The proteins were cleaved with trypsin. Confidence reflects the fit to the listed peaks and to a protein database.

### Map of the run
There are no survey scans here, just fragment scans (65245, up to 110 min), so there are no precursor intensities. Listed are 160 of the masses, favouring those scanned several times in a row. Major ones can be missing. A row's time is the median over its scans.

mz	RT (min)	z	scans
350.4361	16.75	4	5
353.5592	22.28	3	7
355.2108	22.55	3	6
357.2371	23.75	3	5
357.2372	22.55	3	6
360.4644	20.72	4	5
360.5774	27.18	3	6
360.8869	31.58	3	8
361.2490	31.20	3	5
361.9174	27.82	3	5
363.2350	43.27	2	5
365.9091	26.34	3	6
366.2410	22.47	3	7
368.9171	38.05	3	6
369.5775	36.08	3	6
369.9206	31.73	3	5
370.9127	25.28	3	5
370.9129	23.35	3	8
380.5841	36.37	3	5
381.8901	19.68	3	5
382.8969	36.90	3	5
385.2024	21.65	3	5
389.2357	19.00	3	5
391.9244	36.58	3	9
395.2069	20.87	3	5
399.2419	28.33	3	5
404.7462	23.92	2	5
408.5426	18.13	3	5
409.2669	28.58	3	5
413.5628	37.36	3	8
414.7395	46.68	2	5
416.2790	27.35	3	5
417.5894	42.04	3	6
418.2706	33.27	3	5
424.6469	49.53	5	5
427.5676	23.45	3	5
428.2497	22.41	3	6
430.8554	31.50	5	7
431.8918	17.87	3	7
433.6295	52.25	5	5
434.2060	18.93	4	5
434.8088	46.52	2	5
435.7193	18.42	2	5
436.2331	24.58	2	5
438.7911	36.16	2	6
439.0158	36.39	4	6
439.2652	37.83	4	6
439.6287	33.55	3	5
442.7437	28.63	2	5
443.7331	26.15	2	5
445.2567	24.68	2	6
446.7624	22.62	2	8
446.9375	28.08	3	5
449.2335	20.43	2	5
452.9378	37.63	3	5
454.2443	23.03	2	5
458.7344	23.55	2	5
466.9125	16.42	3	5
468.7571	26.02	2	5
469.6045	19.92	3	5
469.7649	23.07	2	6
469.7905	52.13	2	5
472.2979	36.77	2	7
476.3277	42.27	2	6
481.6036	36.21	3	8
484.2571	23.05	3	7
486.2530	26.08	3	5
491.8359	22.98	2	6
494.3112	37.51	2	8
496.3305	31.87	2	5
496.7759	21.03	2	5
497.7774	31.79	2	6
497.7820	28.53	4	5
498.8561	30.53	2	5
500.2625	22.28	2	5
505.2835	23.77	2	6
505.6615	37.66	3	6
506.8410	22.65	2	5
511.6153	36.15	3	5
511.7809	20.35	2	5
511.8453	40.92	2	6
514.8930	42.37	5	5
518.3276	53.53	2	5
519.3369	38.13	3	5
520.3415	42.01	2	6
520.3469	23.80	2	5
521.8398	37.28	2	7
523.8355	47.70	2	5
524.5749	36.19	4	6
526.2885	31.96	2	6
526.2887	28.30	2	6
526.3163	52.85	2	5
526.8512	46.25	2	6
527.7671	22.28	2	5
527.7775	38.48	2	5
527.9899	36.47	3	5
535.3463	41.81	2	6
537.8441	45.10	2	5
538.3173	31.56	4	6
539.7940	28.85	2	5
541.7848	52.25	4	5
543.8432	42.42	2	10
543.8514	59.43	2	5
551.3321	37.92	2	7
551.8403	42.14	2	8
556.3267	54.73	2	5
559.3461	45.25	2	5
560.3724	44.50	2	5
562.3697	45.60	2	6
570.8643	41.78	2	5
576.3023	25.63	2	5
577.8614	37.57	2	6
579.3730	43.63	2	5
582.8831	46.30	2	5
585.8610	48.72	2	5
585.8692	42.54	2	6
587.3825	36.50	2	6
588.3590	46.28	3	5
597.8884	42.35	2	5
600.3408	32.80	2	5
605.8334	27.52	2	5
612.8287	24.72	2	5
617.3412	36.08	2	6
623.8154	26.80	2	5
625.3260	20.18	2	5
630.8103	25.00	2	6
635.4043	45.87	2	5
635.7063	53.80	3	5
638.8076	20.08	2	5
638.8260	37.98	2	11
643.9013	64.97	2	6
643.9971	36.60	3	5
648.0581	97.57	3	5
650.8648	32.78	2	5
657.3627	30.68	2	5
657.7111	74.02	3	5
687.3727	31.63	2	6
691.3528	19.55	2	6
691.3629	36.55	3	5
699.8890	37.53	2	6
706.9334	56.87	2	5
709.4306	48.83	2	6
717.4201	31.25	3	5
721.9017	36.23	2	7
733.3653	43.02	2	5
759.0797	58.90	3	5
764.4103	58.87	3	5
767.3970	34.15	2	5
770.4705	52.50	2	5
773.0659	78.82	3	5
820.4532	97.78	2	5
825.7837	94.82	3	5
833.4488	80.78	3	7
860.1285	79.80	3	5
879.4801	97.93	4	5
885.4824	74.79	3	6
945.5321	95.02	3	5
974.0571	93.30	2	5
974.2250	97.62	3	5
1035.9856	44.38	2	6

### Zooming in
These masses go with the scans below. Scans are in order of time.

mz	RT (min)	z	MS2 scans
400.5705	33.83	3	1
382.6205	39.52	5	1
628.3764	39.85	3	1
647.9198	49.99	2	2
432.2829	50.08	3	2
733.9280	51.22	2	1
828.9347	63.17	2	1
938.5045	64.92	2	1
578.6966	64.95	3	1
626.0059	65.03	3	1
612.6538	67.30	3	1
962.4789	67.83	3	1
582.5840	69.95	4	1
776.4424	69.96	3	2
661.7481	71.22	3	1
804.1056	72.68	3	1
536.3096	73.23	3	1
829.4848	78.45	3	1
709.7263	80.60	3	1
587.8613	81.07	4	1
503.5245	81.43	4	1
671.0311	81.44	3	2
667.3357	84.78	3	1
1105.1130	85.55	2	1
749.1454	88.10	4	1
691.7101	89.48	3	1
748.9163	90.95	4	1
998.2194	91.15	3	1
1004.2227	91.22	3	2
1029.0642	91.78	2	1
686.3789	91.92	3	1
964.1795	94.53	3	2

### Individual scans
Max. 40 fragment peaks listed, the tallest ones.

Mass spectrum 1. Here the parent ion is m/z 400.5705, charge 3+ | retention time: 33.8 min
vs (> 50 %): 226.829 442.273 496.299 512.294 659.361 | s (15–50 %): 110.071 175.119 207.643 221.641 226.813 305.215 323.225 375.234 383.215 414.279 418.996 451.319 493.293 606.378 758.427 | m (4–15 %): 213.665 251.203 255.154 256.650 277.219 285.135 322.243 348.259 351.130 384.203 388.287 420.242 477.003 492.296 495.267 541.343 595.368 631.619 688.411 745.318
Matched peaks: 110.071: imm. H | 175.119: y1 | 221.641: b1(2+) | 256.650: y4(2+) | 285.135: internal FH | 305.215: intact tag | 375.234: y3 | 384.203: internal VFH | 414.279: a1 | 442.273: b1 | 495.267: y4-NH3 | 512.294: y4 | 541.343: b2 | 659.361: y5 | 688.411: b3 | 758.427: y6
Peptide candidates:
#1 [+304.2071]-HVFHSIR (99%)

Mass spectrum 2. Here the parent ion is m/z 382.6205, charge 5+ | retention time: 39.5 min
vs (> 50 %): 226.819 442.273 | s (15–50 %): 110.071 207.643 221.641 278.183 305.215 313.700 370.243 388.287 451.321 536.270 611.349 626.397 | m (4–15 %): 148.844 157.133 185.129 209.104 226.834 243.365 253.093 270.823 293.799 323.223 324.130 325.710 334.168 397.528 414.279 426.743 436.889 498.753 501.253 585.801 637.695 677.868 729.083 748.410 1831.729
Matched peaks: 110.071: imm. H | 157.133: internal IA-CO | 185.129: internal IA | 209.104: internal AH | 221.641: b1(2+) | 253.093: internal HD | 278.183: b2(2+) | 305.215: intact tag | 313.700: b3(2+) | 324.130: internal AHD | 334.168: y5(3+) | 370.243: b4(2+) | 414.279: a1 | 442.273: b1 | 451.321: y1 | 536.270: y6(2+) | 585.801: y7(2+) | 611.349: y2 | 626.397: b3 | 677.868: y9(2+) | 748.410: y3
Peptide candidates:
#1 [+304.2071]-HIALVAHDHC[+57.0215]K[+304.2071] (99%)

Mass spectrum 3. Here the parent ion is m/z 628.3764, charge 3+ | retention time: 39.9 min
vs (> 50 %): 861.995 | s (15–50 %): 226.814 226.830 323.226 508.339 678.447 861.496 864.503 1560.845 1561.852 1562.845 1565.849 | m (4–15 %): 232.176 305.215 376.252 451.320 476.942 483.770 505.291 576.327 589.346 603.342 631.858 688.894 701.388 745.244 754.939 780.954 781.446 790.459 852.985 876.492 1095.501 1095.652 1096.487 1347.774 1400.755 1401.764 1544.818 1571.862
Matched peaks: no assignments
Peptide candidates: unknown

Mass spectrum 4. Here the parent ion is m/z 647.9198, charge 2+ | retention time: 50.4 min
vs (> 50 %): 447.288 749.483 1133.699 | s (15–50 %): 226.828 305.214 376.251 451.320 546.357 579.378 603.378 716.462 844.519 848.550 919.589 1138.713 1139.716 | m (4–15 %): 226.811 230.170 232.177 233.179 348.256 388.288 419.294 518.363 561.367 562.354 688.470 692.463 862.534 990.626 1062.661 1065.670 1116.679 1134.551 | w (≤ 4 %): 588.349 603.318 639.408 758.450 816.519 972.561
Matched peaks: 305.214: intact tag | 348.256: a1 | 376.251: b1 | 419.294: a2 | 447.288: b2 | 451.320: y1 | 518.363: a3 | 546.357: b3 | 561.367: y2-H2O | 562.354: y2-NH3 | 579.378: y2 | 603.378: b4 | 639.408: precursor-NH3(2+) | 688.470: a5 | 692.463: y3 | 716.462: b5 | 749.483: y4 | 844.519: b6 | 848.550: y5 | 919.589: y6
Peptide candidates:
#1 [+304.2071]-AAVGIQK[+304.2071] (99%)

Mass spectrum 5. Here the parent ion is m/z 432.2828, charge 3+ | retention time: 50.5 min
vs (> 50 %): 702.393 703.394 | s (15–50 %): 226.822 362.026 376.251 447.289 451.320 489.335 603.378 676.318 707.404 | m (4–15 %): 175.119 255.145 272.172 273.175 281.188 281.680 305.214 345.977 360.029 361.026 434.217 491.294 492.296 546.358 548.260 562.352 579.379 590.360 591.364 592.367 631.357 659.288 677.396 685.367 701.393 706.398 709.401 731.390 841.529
The same neutral mass as scan 4, at another charge and at about the same time. Shared peaks include that scan's b1, b2, b3, b4, y1 and y2.
Matched peaks: 281.680: y2-NH3(2+) | 305.214: intact tag | 376.251: b1 | 447.289: b2 | 451.320: y1 | 546.358: b3 | 562.352: y2-NH3 | 579.379: y2 | 603.378: b4
Peptide candidates:
#1 [+304.2071]-AAVGIQK[+304.2071] (99%)

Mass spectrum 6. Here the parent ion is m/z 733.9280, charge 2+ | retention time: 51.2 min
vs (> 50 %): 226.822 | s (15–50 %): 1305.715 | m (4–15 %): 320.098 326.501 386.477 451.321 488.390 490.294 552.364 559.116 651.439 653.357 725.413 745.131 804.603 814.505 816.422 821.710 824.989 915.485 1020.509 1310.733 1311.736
Matched peaks: 451.321: y1 | 490.294: b2 | 552.364: y2 | 651.439: y3 | 653.357: b3 | 725.413: precursor-NH3(2+) | 814.505: y4 | 816.422: b4 | 915.485: b5
Peptide candidates:
#1 [+304.2071]-GQYYVTK[+304.2071] (99%)

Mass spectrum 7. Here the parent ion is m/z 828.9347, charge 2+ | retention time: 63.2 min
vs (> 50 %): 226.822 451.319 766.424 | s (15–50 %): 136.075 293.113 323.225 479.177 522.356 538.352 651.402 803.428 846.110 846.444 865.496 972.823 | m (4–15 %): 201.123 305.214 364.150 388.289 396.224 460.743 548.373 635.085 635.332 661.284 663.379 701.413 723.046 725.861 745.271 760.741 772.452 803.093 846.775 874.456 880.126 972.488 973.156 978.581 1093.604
Matched peaks: 136.075: imm. Y | 201.123: b2 | 293.113: internal YE | 305.214: intact tag | 364.150: internal YEA | 451.319: y1 | 479.177: internal YEAD | 522.356: y2 | 651.402: y3 | 661.284: b6-H2O | 766.424: y4 | 865.496: y5 | 978.581: y6 | 1093.604: y7
Peptide candidates:
#1 SLYEADLVDEAK[+304.2071] (99%)

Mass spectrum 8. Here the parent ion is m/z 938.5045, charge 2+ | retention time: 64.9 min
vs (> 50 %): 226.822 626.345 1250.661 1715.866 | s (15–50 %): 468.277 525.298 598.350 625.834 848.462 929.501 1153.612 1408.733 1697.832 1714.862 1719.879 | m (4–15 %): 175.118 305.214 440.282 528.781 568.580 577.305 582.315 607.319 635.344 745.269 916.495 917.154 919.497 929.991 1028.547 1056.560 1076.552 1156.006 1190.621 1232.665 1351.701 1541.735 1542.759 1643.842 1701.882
Matched peaks: 175.118: y1 | 305.214: intact tag | 440.282: a1 | 468.277: b1 | 525.298: b2 | 528.781: y10(2+) | 577.305: y11(2+) | 598.350: a3 | 607.319: y5 | 625.834: y12(2+) | 626.345: b3 | 635.344: b10(2+) | 848.462: y8 | 919.497: y9 | 929.501: precursor-H2O(2+) | 929.991: precursor-NH3(2+) | 1028.547: b7 | 1056.560: y10 | 1153.612: y11 | 1250.661: y12 | 1351.701: y13 | 1408.733: y14 | 1701.882: b14
Peptide candidates:
#1 [+304.2071]-YGTPPHAGLAFGLDR (99%)

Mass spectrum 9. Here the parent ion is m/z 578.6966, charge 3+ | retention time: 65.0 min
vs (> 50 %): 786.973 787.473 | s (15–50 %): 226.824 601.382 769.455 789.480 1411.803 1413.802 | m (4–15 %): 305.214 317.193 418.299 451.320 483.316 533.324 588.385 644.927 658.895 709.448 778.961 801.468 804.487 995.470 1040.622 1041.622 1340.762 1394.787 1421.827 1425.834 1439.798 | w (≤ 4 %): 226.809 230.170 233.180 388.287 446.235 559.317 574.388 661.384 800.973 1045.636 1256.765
Matched peaks: 305.214: intact tag | 317.193: y3 | 418.299: b1 | 446.235: y4 | 483.316: b3(2+) | 533.324: b2 | 559.317: y5 | 588.385: b5(2+) | 601.382: y8(2+) | 644.927: b6(2+) | 658.895: y9(2+) | 709.448: b7(2+) | 769.455: y7
Peptide candidates:
#1 [+304.2071]-LDK[+304.2071]PLLEAAR (99%)

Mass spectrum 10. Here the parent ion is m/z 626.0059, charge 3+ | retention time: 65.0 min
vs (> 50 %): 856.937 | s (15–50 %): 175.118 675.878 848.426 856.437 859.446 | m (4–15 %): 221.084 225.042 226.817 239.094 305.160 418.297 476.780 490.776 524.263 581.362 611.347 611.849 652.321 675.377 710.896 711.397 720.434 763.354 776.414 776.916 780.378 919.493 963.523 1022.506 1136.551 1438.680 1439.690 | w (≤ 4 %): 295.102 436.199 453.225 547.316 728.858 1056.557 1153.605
The same neutral mass as scan 8, at another charge and at about the same time. Recurring here: that scan's y1, y9, y10 and y11.
Matched peaks: 175.118: y1 | 919.493: y9 | 1056.557: y10 | 1153.605: y11
Peptide candidates:
#1 [+304.2071]-YGTPPHAGLAFGLDR (90%)

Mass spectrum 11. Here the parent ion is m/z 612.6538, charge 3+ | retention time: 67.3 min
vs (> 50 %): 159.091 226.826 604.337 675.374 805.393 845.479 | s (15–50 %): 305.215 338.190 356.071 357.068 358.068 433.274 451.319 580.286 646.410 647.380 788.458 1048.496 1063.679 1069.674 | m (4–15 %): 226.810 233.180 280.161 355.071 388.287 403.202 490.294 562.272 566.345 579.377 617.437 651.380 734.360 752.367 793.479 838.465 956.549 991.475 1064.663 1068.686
Matched peaks: 159.091: imm. W | 305.215: intact tag | 403.202: y9(2+) | 433.274: b1 | 490.294: b2 | 562.272: y6-H2O | 580.286: y6 | 604.337: b3 | 647.380: a4 | 675.374: b4 | 734.360: y8 | 788.458: b5 | 805.393: y9 | 845.479: b6 | 991.475: y10 | 1048.496: y11
Peptide candidates:
#1 [+304.2071]-QGNALGWAT[-18.0106]AGGSGFR (75%)
#2 [+304.2071]-QGNALGWATAGGS[-18.0106]GFR (10%)
#3 anything else (15%)

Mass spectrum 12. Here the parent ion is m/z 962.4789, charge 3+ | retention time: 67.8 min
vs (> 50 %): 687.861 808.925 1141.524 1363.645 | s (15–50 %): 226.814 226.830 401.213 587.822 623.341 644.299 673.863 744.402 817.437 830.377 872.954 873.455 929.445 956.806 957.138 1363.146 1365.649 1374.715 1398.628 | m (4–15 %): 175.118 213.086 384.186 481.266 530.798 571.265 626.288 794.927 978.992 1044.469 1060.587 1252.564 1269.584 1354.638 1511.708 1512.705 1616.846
Matched peaks: 175.118: y1 | 213.086: internal PD | 384.186: y3-NH3 | 401.213: y3 | 481.266: b5(2+) | 530.798: b6(2+) | 571.265: y9(2+) | 587.822: b7(2+) | 623.341: b8(2+) | 626.288: y5-H2O | 644.299: y5 | 687.861: b9(2+) | 744.402: b10(2+) | 808.925: b11(2+) | 830.377: y6 | 872.954: b12(2+) | 873.455: b12(2+) isotope | 929.445: y7 | 956.806: precursor-NH3(3+) | 957.138: precursor-NH3(3+) isotope | 978.992: b14(2+) | 1044.469: y8 | 1060.587: b6 | 1141.524: y9 | 1252.564: y10-NH3 | 1269.584: y10 | 1374.715: b9 | 1398.628: y11 | 1511.708: y12 | 1512.705: y12 isotope | 1616.846: b11
Peptide candidates:
#1 [+304.2071]-ERLEEVNAELEQPDVWNEPER (99%)

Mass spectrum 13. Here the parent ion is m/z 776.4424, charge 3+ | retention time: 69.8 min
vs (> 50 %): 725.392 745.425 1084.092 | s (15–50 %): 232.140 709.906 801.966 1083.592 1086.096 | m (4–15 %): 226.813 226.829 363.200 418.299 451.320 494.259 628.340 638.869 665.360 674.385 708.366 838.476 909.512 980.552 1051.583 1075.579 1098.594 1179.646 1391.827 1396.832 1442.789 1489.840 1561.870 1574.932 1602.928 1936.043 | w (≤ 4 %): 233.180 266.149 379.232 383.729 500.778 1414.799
Matched peaks: 232.140: y2 | 266.149: y5(2+) | 363.200: y7(2+) | 379.232: internal AIPP | 383.729: b4(2+) | 494.259: internal PPALD | 628.340: y6 | 638.869: b9(2+) | 674.385: b10(2+) | 708.366: y7-NH3 | 709.906: b11(2+) | 725.392: y7 | 745.425: b12(2+) | 801.966: b13(2+) | 838.476: y8 | 909.512: y9 | 980.552: y10 | 1051.583: y11 | 1179.646: y12 | 1489.840: b12 | 1561.870: y16 | 1574.932: a13 | 1602.928: b13
Peptide candidates:
#1 [+304.2071]-GFTRPTAIQAAAIPPALDGR (99%)

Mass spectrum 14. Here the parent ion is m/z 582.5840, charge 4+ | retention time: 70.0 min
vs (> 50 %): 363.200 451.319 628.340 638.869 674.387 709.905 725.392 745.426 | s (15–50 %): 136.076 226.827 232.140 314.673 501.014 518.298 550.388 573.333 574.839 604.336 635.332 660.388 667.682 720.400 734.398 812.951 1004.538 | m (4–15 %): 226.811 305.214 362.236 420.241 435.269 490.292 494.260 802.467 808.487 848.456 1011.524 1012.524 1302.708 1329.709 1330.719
Same neutral mass as scan 13, in a different charge state and at about the same time. Shared peaks include that scan's b9(2+), b10(2+), b11(2+), b12(2+), y2, y6, y7 and y7(2+).
Matched peaks: 232.140: y2 | 305.214: intact tag | 314.673: y6(2+) | 362.236: b1 | 363.200: y7(2+) | 494.260: internal PPALD | 518.298: b7(2+) | 574.839: b8(2+) | 628.340: y6 | 638.869: b9(2+) | 674.387: b10(2+) | 709.905: b11(2+) | 725.392: y7 | 745.426: b12(2+)
Peptide candidates:
#1 [+304.2071]-GFTRPTAIQAAAIPPALDGR (99%)

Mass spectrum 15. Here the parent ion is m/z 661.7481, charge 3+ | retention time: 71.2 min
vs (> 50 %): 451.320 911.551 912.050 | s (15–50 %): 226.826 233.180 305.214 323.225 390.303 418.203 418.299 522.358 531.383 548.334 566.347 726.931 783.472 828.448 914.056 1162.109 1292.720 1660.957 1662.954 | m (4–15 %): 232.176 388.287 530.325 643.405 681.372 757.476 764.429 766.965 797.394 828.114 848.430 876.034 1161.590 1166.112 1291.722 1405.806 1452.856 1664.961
Matched peaks: 305.214: intact tag | 390.303: a1 | 418.299: b1 | 451.320: y1 | 531.383: b2 | 548.334: y2-H2O | 566.347: y2 | 681.372: y3 | 726.931: y7(2+) | 757.476: b4 | 766.965: b8(2+) | 783.472: y8(2+) | 1452.856: y7
Peptide candidates:
#1 [+304.2071]-ILPELK[+304.2071]DDK[+304.2071] (99%)

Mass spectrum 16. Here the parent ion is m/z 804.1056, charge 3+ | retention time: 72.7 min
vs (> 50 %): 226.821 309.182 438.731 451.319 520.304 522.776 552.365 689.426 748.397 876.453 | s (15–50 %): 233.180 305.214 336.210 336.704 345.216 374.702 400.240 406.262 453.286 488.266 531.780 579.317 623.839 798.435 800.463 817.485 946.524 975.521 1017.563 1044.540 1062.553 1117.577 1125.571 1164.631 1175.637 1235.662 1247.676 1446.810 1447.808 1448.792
Matched peaks: 305.214: intact tag | 336.210: y3-H2O(2+) | 336.704: y3-NH3(2+) | 345.216: y3(2+) | 400.240: y4-H2O(2+) | 406.262: b1 | 451.319: y1 | 520.304: b3 | 552.365: y2 | 689.426: y3 | 748.397: b5 | 798.435: precursor-NH3(3+) | 800.463: y4-NH3 | 817.485: y4 | 876.453: b6 | 946.524: y5 | 975.521: b7 | 1017.563: y6 | 1044.540: b8-H2O | 1062.553: b8 | 1164.631: y7 | 1175.637: b9 | 1235.662: y8
Peptide candidates:
#1 [+304.2071]-TGGPMQVSIAFAEQHTK[+304.2071] (99%)

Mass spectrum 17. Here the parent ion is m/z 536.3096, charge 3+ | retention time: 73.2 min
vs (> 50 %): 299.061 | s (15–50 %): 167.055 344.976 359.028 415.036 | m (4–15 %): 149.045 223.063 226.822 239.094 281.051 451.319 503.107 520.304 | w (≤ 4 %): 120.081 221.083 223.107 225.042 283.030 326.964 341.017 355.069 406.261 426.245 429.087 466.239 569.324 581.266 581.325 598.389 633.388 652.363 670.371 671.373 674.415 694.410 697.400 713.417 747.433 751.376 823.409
Matched peaks: 120.081: imm. F | 406.261: b1 | 451.319: y1 | 520.304: b2 | 598.389: y2 | 633.388: b3 | 713.417: y3 | 747.433: b4
Peptide candidates:
#1 [+304.2071]-TNINFDFK[+304.2071] (90%)
Another precursor seems to contribute: [+304.2071]-TYTIAGLDGFSR, 3+, precursor 535.62. Ions: 466.239: y4 | 569.324: b2 | 581.266: y5 | 670.371: b3 | 751.376: y7

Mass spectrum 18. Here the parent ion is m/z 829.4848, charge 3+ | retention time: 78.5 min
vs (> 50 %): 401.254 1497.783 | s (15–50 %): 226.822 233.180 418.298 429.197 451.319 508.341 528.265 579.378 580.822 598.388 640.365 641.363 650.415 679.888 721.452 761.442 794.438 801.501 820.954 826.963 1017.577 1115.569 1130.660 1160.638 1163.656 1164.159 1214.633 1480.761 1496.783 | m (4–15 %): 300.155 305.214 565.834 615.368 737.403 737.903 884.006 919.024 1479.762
Matched peaks: 305.214: intact tag | 418.298: b1 | 451.319: y1 | 508.341: y2 | 579.378: y3 | 650.415: y4 | 721.452: y5 | 761.442: b8(2+) | 826.963: b9(2+) | 919.024: b11(2+)
Peptide candidates:
#1 [+304.2071]-ILDK[+304.2071]EGEQMLAAAGK[+304.2071] (99%)
Another precursor seems to contribute: [+304.2071]-QFVDTYGVIPDHNVFK[+304.2071], 3+, precursor 829.79. Ions: 598.388: y2 | 794.438: b4 | 1115.569: b7 | 1160.638: y7 | 1214.633: b8

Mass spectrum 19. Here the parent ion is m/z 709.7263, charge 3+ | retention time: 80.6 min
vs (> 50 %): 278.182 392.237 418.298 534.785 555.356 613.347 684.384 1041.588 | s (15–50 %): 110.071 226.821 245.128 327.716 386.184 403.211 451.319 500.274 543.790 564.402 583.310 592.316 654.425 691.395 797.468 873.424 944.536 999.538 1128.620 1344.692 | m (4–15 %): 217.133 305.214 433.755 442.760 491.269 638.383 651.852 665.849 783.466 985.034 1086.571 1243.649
Matched peaks: 110.071: imm. H | 217.133: internal PF-CO | 245.128: internal PF | 278.182: b2(2+) | 305.214: intact tag | 327.716: b3(2+) | 386.184: y3-NH3 | 392.237: b4(2+) | 403.211: y3 | 418.298: b1 | 433.755: b5-H2O(2+) | 442.760: b5(2+) | 491.269: b6-H2O(2+) | 500.274: b6(2+) | 534.785: b7-H2O(2+) | 543.790: b7(2+) | 555.356: b2 | 583.310: b8-H2O(2+) | 592.316: b8(2+) | 613.347: y5 | 654.425: b3 | 665.849: b9(2+) | 684.384: y6 | 783.466: b4 | 797.468: y7 | 944.536: y8 | 999.538: b6 | 1041.588: y9 | 1086.571: b7 | 1128.620: y10 | 1243.649: y11 | 1344.692: y12
Peptide candidates:
#1 [+304.2071]-IHVETDSPFLAPIPMR (99%)

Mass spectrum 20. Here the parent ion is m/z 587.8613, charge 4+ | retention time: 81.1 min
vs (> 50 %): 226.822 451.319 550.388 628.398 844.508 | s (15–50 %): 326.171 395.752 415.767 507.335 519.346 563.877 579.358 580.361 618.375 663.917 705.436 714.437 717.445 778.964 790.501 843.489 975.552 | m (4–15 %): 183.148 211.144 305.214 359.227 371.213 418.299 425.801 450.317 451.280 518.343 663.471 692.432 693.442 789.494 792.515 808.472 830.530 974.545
Matched peaks: 305.214: intact tag | 425.801: b2(2+) | 451.319: y1 | 507.335: b3(2+) | 550.388: y2 | 563.877: b4(2+) | 628.398: b5(2+) | 663.471: y3 | 663.917: b6(2+) | 705.436: b7-H2O(2+) | 714.437: b7(2+) | 778.964: b8(2+) | 792.515: y4 | 843.489: b9(2+)
Peptide candidates:
#1 [+304.2071]-K[+304.2071]LYIEATEELVK[+304.2071] (99%)

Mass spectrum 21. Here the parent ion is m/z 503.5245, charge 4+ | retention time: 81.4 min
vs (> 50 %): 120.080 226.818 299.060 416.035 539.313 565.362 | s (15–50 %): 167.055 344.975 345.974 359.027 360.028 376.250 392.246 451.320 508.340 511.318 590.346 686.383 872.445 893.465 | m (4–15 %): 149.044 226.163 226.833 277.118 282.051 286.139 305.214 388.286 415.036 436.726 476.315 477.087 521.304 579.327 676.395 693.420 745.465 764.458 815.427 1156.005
Matched peaks: 120.080: imm. F | 226.163: y1(2+) | 277.118: internal FE | 286.139: internal EGV | 305.214: intact tag | 392.246: b1 | 451.320: y1 | 508.340: y2 | 511.318: a2 | 521.304: b2-H2O | 539.313: b2 | 565.362: y3 | 676.395: y4-NH3 | 686.383: b3 | 693.420: y4 | 764.458: y5 | 815.427: b4 | 872.445: b5
Peptide candidates:
#1 [+304.2071]-SFFEGVEFAQGGK[+304.2071] (99%)

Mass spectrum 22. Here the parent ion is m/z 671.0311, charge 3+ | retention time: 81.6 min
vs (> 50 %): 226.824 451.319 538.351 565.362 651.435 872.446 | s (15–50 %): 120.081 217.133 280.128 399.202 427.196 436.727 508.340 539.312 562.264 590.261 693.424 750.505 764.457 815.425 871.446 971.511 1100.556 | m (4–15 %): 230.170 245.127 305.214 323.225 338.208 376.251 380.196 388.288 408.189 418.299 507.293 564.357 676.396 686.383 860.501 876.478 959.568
Same neutral mass as scan 21, at another charge and at about the same time. Recurring here: scan 21's b3, b4, b5, y1, y2, y3, y4 and y5.
Matched peaks: 120.081: imm. F | 305.214: intact tag | 451.319: y1 | 508.340: y2 | 539.312: b2 | 565.362: y3 | 676.396: y4-NH3 | 686.383: b3 | 693.424: y4 | 764.457: y5 | 815.425: b4 | 872.446: b5 | 971.511: b6 | 1100.556: b7
Peptide candidates:
#1 [+304.2071]-SFFEGVEFAQGGK[+304.2071] (99%)

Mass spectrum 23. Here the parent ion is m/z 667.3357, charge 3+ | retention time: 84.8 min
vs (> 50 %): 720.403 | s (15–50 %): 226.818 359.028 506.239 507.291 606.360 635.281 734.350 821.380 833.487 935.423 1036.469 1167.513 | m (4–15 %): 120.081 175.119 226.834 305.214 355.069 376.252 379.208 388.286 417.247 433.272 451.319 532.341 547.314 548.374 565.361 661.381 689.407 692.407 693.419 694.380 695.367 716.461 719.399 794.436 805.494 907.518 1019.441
Matched peaks: 175.119: y1 | 305.214: intact tag | 376.252: b1 | 506.239: y4 | 507.291: b2 | 606.360: b3 | 635.281: y5 | 692.407: a4 | 720.403: b4 | 734.350: y6 | 805.494: a5 | 821.380: y7 | 833.487: b5 | 935.423: y8 | 1019.441: y9-NH3 | 1036.469: y9 | 1167.513: y10
Peptide candidates:
#1 [+304.2071]-AMVNIMTNSVEAMER (99%)

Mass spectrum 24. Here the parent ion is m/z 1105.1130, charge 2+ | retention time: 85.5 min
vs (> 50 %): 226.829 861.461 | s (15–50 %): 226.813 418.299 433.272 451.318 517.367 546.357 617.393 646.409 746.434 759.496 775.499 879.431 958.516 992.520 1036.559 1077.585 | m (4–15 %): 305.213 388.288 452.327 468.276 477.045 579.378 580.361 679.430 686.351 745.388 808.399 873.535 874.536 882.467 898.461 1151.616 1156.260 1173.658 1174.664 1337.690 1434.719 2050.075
Matched peaks: 305.213: intact tag | 418.299: b1 | 451.318: y1 | 517.367: b2 | 580.361: y2 | 646.409: b3 | 679.430: y3 | 759.496: b4 | 873.535: b5 | 1036.559: y6 | 1173.658: b7 | 1174.664: b7 isotope
Peptide candidates:
#1 [+304.2071]-IVELNWNPEMVEK[+304.2071] (99%)

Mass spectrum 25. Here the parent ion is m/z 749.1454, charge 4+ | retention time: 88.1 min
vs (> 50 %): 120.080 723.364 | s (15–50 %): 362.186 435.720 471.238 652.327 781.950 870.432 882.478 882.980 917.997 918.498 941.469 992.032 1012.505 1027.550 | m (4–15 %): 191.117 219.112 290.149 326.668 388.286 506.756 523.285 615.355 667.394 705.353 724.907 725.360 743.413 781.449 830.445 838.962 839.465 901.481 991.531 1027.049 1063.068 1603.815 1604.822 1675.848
Matched peaks: 120.080: imm. F | 191.117: internal AF-CO | 219.112: internal AF | 290.149: internal AFA | 523.285: b2 | 615.355: y5 | 652.327: b3 | 667.394: y9(2+) | 705.353: b4-H2O | 723.364: b4 | 724.907: y10(2+) | 743.413: y6 | 781.449: y11(2+) | 781.950: y11(2+) isotope | 830.445: y7 | 838.962: y12(2+) | 839.465: y12(2+) isotope | 870.432: b5 | 882.478: y13(2+) | 882.980: y13(2+) isotope | 901.481: y8 | 917.997: y14(2+) | 918.498: y14(2+) isotope | 941.469: b6 | 991.531: y15(2+) | 992.032: y15(2+) isotope | 1012.505: b7 | 1027.049: y16(2+)
Peptide candidates:
#1 [+304.2071]-SMEAFAAFASDLDK[+304.2071]ASQQQLAR (99%)

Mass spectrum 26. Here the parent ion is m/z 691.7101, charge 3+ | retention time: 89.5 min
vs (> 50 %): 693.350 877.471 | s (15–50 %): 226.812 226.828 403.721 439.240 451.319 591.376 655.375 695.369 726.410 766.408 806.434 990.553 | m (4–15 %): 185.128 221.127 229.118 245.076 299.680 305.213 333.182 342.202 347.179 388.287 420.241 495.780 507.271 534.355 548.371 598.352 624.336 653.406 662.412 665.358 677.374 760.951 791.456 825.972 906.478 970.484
Matched peaks: 185.128: internal LA | 229.118: internal LD | 245.076: internal DE | 299.680: y2(2+) | 305.213: intact tag | 342.202: internal LLD | 420.241: b1 | 451.319: y1 | 507.271: b2 | 534.355: y2-CH4SO | 591.376: y3-CH4SO | 598.352: y2 | 655.375: y3 | 662.412: y4-CH4SO | 665.358: a3 | 693.350: b3 | 726.410: y4 | 791.456: y5-CH4SO | 806.434: b4 | 877.471: b5 | 906.478: y6-CH4SO | 970.484: y6 | 990.553: b6
Peptide candidates:
#1 [+304.2071]-DSWLALLDEAGM[+15.9949]K[+304.2071] (99%)

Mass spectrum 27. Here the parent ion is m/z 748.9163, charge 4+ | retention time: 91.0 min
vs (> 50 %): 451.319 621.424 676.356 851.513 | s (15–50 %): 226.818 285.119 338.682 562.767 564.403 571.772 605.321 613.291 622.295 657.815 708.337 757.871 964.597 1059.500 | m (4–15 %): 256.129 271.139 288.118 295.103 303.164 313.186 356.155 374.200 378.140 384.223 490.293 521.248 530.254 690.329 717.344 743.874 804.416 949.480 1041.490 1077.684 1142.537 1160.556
Matched peaks: 271.139: internal AQA | 288.118: internal TEG | 313.186: internal LAQ | 384.223: internal LAQA | 451.319: y1 | 490.293: b2 | 564.403: y2 | 605.321: b3 | 621.424: y3 | 676.356: b4 | 804.416: b6 | 851.513: y5 | 964.597: y6 | 1041.490: b9-H2O | 1059.500: b9 | 1077.684: y7 | 1142.537: b10-H2O | 1160.556: b10
Peptide candidates:
#1 [+304.2071]-ANDAAGD[-18.0106]GTTTATVLAQAIITEGLK[+304.2071] (45%)
#2 [+304.2071]-ANDAAGDGT[-18.0106]TTATVLAQAIITEGLK[+304.2071] (40%)

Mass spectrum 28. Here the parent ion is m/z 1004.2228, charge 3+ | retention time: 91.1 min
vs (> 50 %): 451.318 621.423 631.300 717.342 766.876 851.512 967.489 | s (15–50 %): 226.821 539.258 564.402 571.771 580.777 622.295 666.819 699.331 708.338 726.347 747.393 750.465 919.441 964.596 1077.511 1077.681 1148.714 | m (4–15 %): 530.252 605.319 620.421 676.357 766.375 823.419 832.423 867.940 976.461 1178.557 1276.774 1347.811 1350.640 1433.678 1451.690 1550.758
Matched peaks: 451.318: y1 | 564.402: y2 | 605.319: b3 | 621.423: y3 | 676.357: b4 | 747.393: b5 | 750.465: y4 | 851.512: y5 | 919.441: b7 | 964.596: y6 | 976.461: b8 | 1077.511: b9 | 1077.681: y7 | 1148.714: y8 | 1178.557: b10 | 1276.774: y9 | 1347.811: y10 | 1350.640: b12 | 1433.678: b13-H2O | 1451.690: b13 | 1550.758: b14
Peptide candidates:
#1 [+304.2071]-ANDAAGDGTTTATVLAQAIITEGLK[+304.2071] (99%)

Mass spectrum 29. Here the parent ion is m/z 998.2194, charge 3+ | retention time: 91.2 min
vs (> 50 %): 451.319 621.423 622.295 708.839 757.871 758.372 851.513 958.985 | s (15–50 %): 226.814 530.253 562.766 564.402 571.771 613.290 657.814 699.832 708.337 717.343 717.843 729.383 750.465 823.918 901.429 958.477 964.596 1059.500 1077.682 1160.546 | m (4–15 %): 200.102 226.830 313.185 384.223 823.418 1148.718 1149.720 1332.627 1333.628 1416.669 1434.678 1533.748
Against scan 28, the neutral mass is about 18.01 Da lighter. Recurring here: scan 28's y1, y2, y3, y4, y5, y6, y7 and y8. Moved by the same mass: that scan's b5 to 729.383, b7 to 901.429, b9 to 1059.500, b10 to 1160.546, b12 to 1332.627.
Matched peaks: 200.102: internal AAG | 313.185: internal LAQ | 384.223: internal LAQA | 451.319: y1 | 564.402: y2 | 621.423: y3 | 729.383: b5 | 750.465: y4 | 851.513: y5 | 901.429: b7 | 964.596: y6 | 1059.500: b9 | 1077.682: y7 | 1148.718: y8 | 1149.720: y8 isotope | 1160.546: b10 | 1332.627: b12 | 1333.628: b12 isotope
Peptide candidates:
#1 [+304.2071]-AND[-18.0106]AAGDGTTTATVLAQAIITEGLK[+304.2071] (80%)
#2 anything else (20%)

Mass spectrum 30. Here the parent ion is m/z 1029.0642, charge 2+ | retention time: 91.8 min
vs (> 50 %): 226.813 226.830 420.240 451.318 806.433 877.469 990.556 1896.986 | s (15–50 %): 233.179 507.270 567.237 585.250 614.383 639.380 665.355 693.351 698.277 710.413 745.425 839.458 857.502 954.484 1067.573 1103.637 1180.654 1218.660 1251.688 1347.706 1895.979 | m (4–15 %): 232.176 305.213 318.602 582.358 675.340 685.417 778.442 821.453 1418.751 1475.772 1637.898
Relative to scan 26, this peptide measures about 15.99 Da lighter. The peaks in common include scan 26's b1, b2, b3, b4, b5, b6 and y1. Moved by the same mass: that scan's y2 to 582.358, y3 to 639.380, y4 to 710.413, y6 to 954.484.
Matched peaks: 305.213: intact tag | 420.240: b1 | 451.318: y1 | 507.270: b2 | 582.358: y2 | 639.380: y3 | 665.355: a3 | 675.340: b3-H2O | 693.351: b3 | 710.413: y4 | 778.442: a4 | 806.433: b4 | 821.453: y5-H2O | 839.458: y5 | 877.469: b5 | 954.484: y6 | 990.556: b6 | 1067.573: y7 | 1103.637: b7 | 1180.654: y8 | 1218.660: b8 | 1251.688: y9 | 1347.706: b9 | 1418.751: b10 | 1475.772: b11
Peptide candidates:
#1 [+304.2071]-DSWLALLDEAGMK[+304.2071] (99%)

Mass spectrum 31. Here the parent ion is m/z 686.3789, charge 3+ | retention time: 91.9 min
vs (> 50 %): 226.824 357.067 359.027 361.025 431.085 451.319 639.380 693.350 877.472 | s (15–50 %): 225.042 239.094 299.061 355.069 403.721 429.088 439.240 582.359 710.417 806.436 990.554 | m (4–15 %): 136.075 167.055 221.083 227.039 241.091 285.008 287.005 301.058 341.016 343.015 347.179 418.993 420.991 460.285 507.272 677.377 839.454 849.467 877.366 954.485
The same neutral mass as scan 30, in a different charge state and at about the same time. The peaks in common include scan 30's b5, b6, y1, y2, y3, y4, y5 and y6.
Matched peaks: 451.319: y1 | 507.272: b2 | 582.359: y2 | 639.380: y3 | 693.350: b3 | 710.417: y4 | 806.436: b4 | 839.454: y5 | 877.472: b5 | 954.485: y6 | 990.554: b6
Peptide candidates:
#1 [+304.2071]-DSWLALLDEAGMK[+304.2071] (99%)

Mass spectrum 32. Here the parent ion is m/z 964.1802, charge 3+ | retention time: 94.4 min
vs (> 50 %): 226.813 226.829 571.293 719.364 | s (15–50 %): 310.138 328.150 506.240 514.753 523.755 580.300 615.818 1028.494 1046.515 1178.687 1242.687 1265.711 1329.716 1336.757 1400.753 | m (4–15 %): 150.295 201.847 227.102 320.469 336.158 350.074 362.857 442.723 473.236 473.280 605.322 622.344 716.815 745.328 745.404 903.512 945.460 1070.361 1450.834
Matched peaks: 310.138: internal PET-H2O | 328.150: internal PET | 473.280: y5 | 605.322: b3 | 719.364: b4 | 903.512: y9 | 945.460: b6 | 1028.494: b7-H2O | 1046.515: b7 | 1178.687: y12-CH4SO | 1242.687: y12 | 1329.716: y13 | 1336.757: y14-CH4SO | 1400.753: y14
Peptide candidates:
#1 [+304.2071]-NDANPETLAFIASPEIVM[+15.9949]ALGLAGR (90%)

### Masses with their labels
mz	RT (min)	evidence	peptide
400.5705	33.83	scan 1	[+304.2071]-HVFHSIR
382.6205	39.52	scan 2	[+304.2071]-HIALVAHDHC[+57.0215]K[+304.2071]
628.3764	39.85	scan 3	unassigned
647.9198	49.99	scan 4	[+304.2071]-AAVGIQK[+304.2071]
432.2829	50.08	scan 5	[+304.2071]-AAVGIQK[+304.2071]
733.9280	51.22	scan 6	[+304.2071]-GQYYVTK[+304.2071]
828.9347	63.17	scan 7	SLYEADLVDEAK[+304.2071]
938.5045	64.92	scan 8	[+304.2071]-YGTPPHAGLAFGLDR
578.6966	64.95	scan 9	[+304.2071]-LDK[+304.2071]PLLEAAR
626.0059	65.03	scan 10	[+304.2071]-YGTPPHAGLAFGLDR
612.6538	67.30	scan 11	[+304.2071]-QGNALGWAT[-18.0106]AGGSGFR (site uncertain)
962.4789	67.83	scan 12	[+304.2071]-ERLEEVNAELEQPDVWNEPER
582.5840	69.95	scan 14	[+304.2071]-GFTRPTAIQAAAIPPALDGR
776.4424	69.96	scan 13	[+304.2071]-GFTRPTAIQAAAIPPALDGR
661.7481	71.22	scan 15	[+304.2071]-ILPELK[+304.2071]DDK[+304.2071]
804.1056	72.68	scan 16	[+304.2071]-TGGPMQVSIAFAEQHTK[+304.2071]
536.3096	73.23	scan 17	[+304.2071]-TNINFDFK[+304.2071]
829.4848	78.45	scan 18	[+304.2071]-ILDK[+304.2071]EGEQMLAAAGK[+304.2071]
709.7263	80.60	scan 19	[+304.2071]-IHVETDSPFLAPIPMR
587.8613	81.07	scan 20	[+304.2071]-K[+304.2071]LYIEATEELVK[+304.2071]
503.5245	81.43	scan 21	[+304.2071]-SFFEGVEFAQGGK[+304.2071]
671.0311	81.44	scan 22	[+304.2071]-SFFEGVEFAQGGK[+304.2071]
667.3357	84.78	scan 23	[+304.2071]-AMVNIMTNSVEAMER
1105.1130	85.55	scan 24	[+304.2071]-IVELNWNPEMVEK[+304.2071]
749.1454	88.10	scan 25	[+304.2071]-SMEAFAAFASDLDK[+304.2071]ASQQQLAR
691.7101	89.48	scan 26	[+304.2071]-DSWLALLDEAGM[+15.9949]K[+304.2071]
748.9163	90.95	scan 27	[+304.2071]-ANDAAGD[-18.0106]GTTTATVLAQAIITEGLK[+304.2071] (site uncertain)
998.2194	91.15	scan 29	[+304.2071]-AND[-18.0106]AAGDGTTTATVLAQAIITEGLK[+304.2071] (uncertain)
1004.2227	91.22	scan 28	[+304.2071]-ANDAAGDGTTTATVLAQAIITEGLK[+304.2071]
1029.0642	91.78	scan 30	[+304.2071]-DSWLALLDEAGMK[+304.2071]
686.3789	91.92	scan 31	[+304.2071]-DSWLALLDEAGMK[+304.2071]
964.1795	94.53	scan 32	[+304.2071]-NDANPETLAFIASPEIVM[+15.9949]ALGLAGR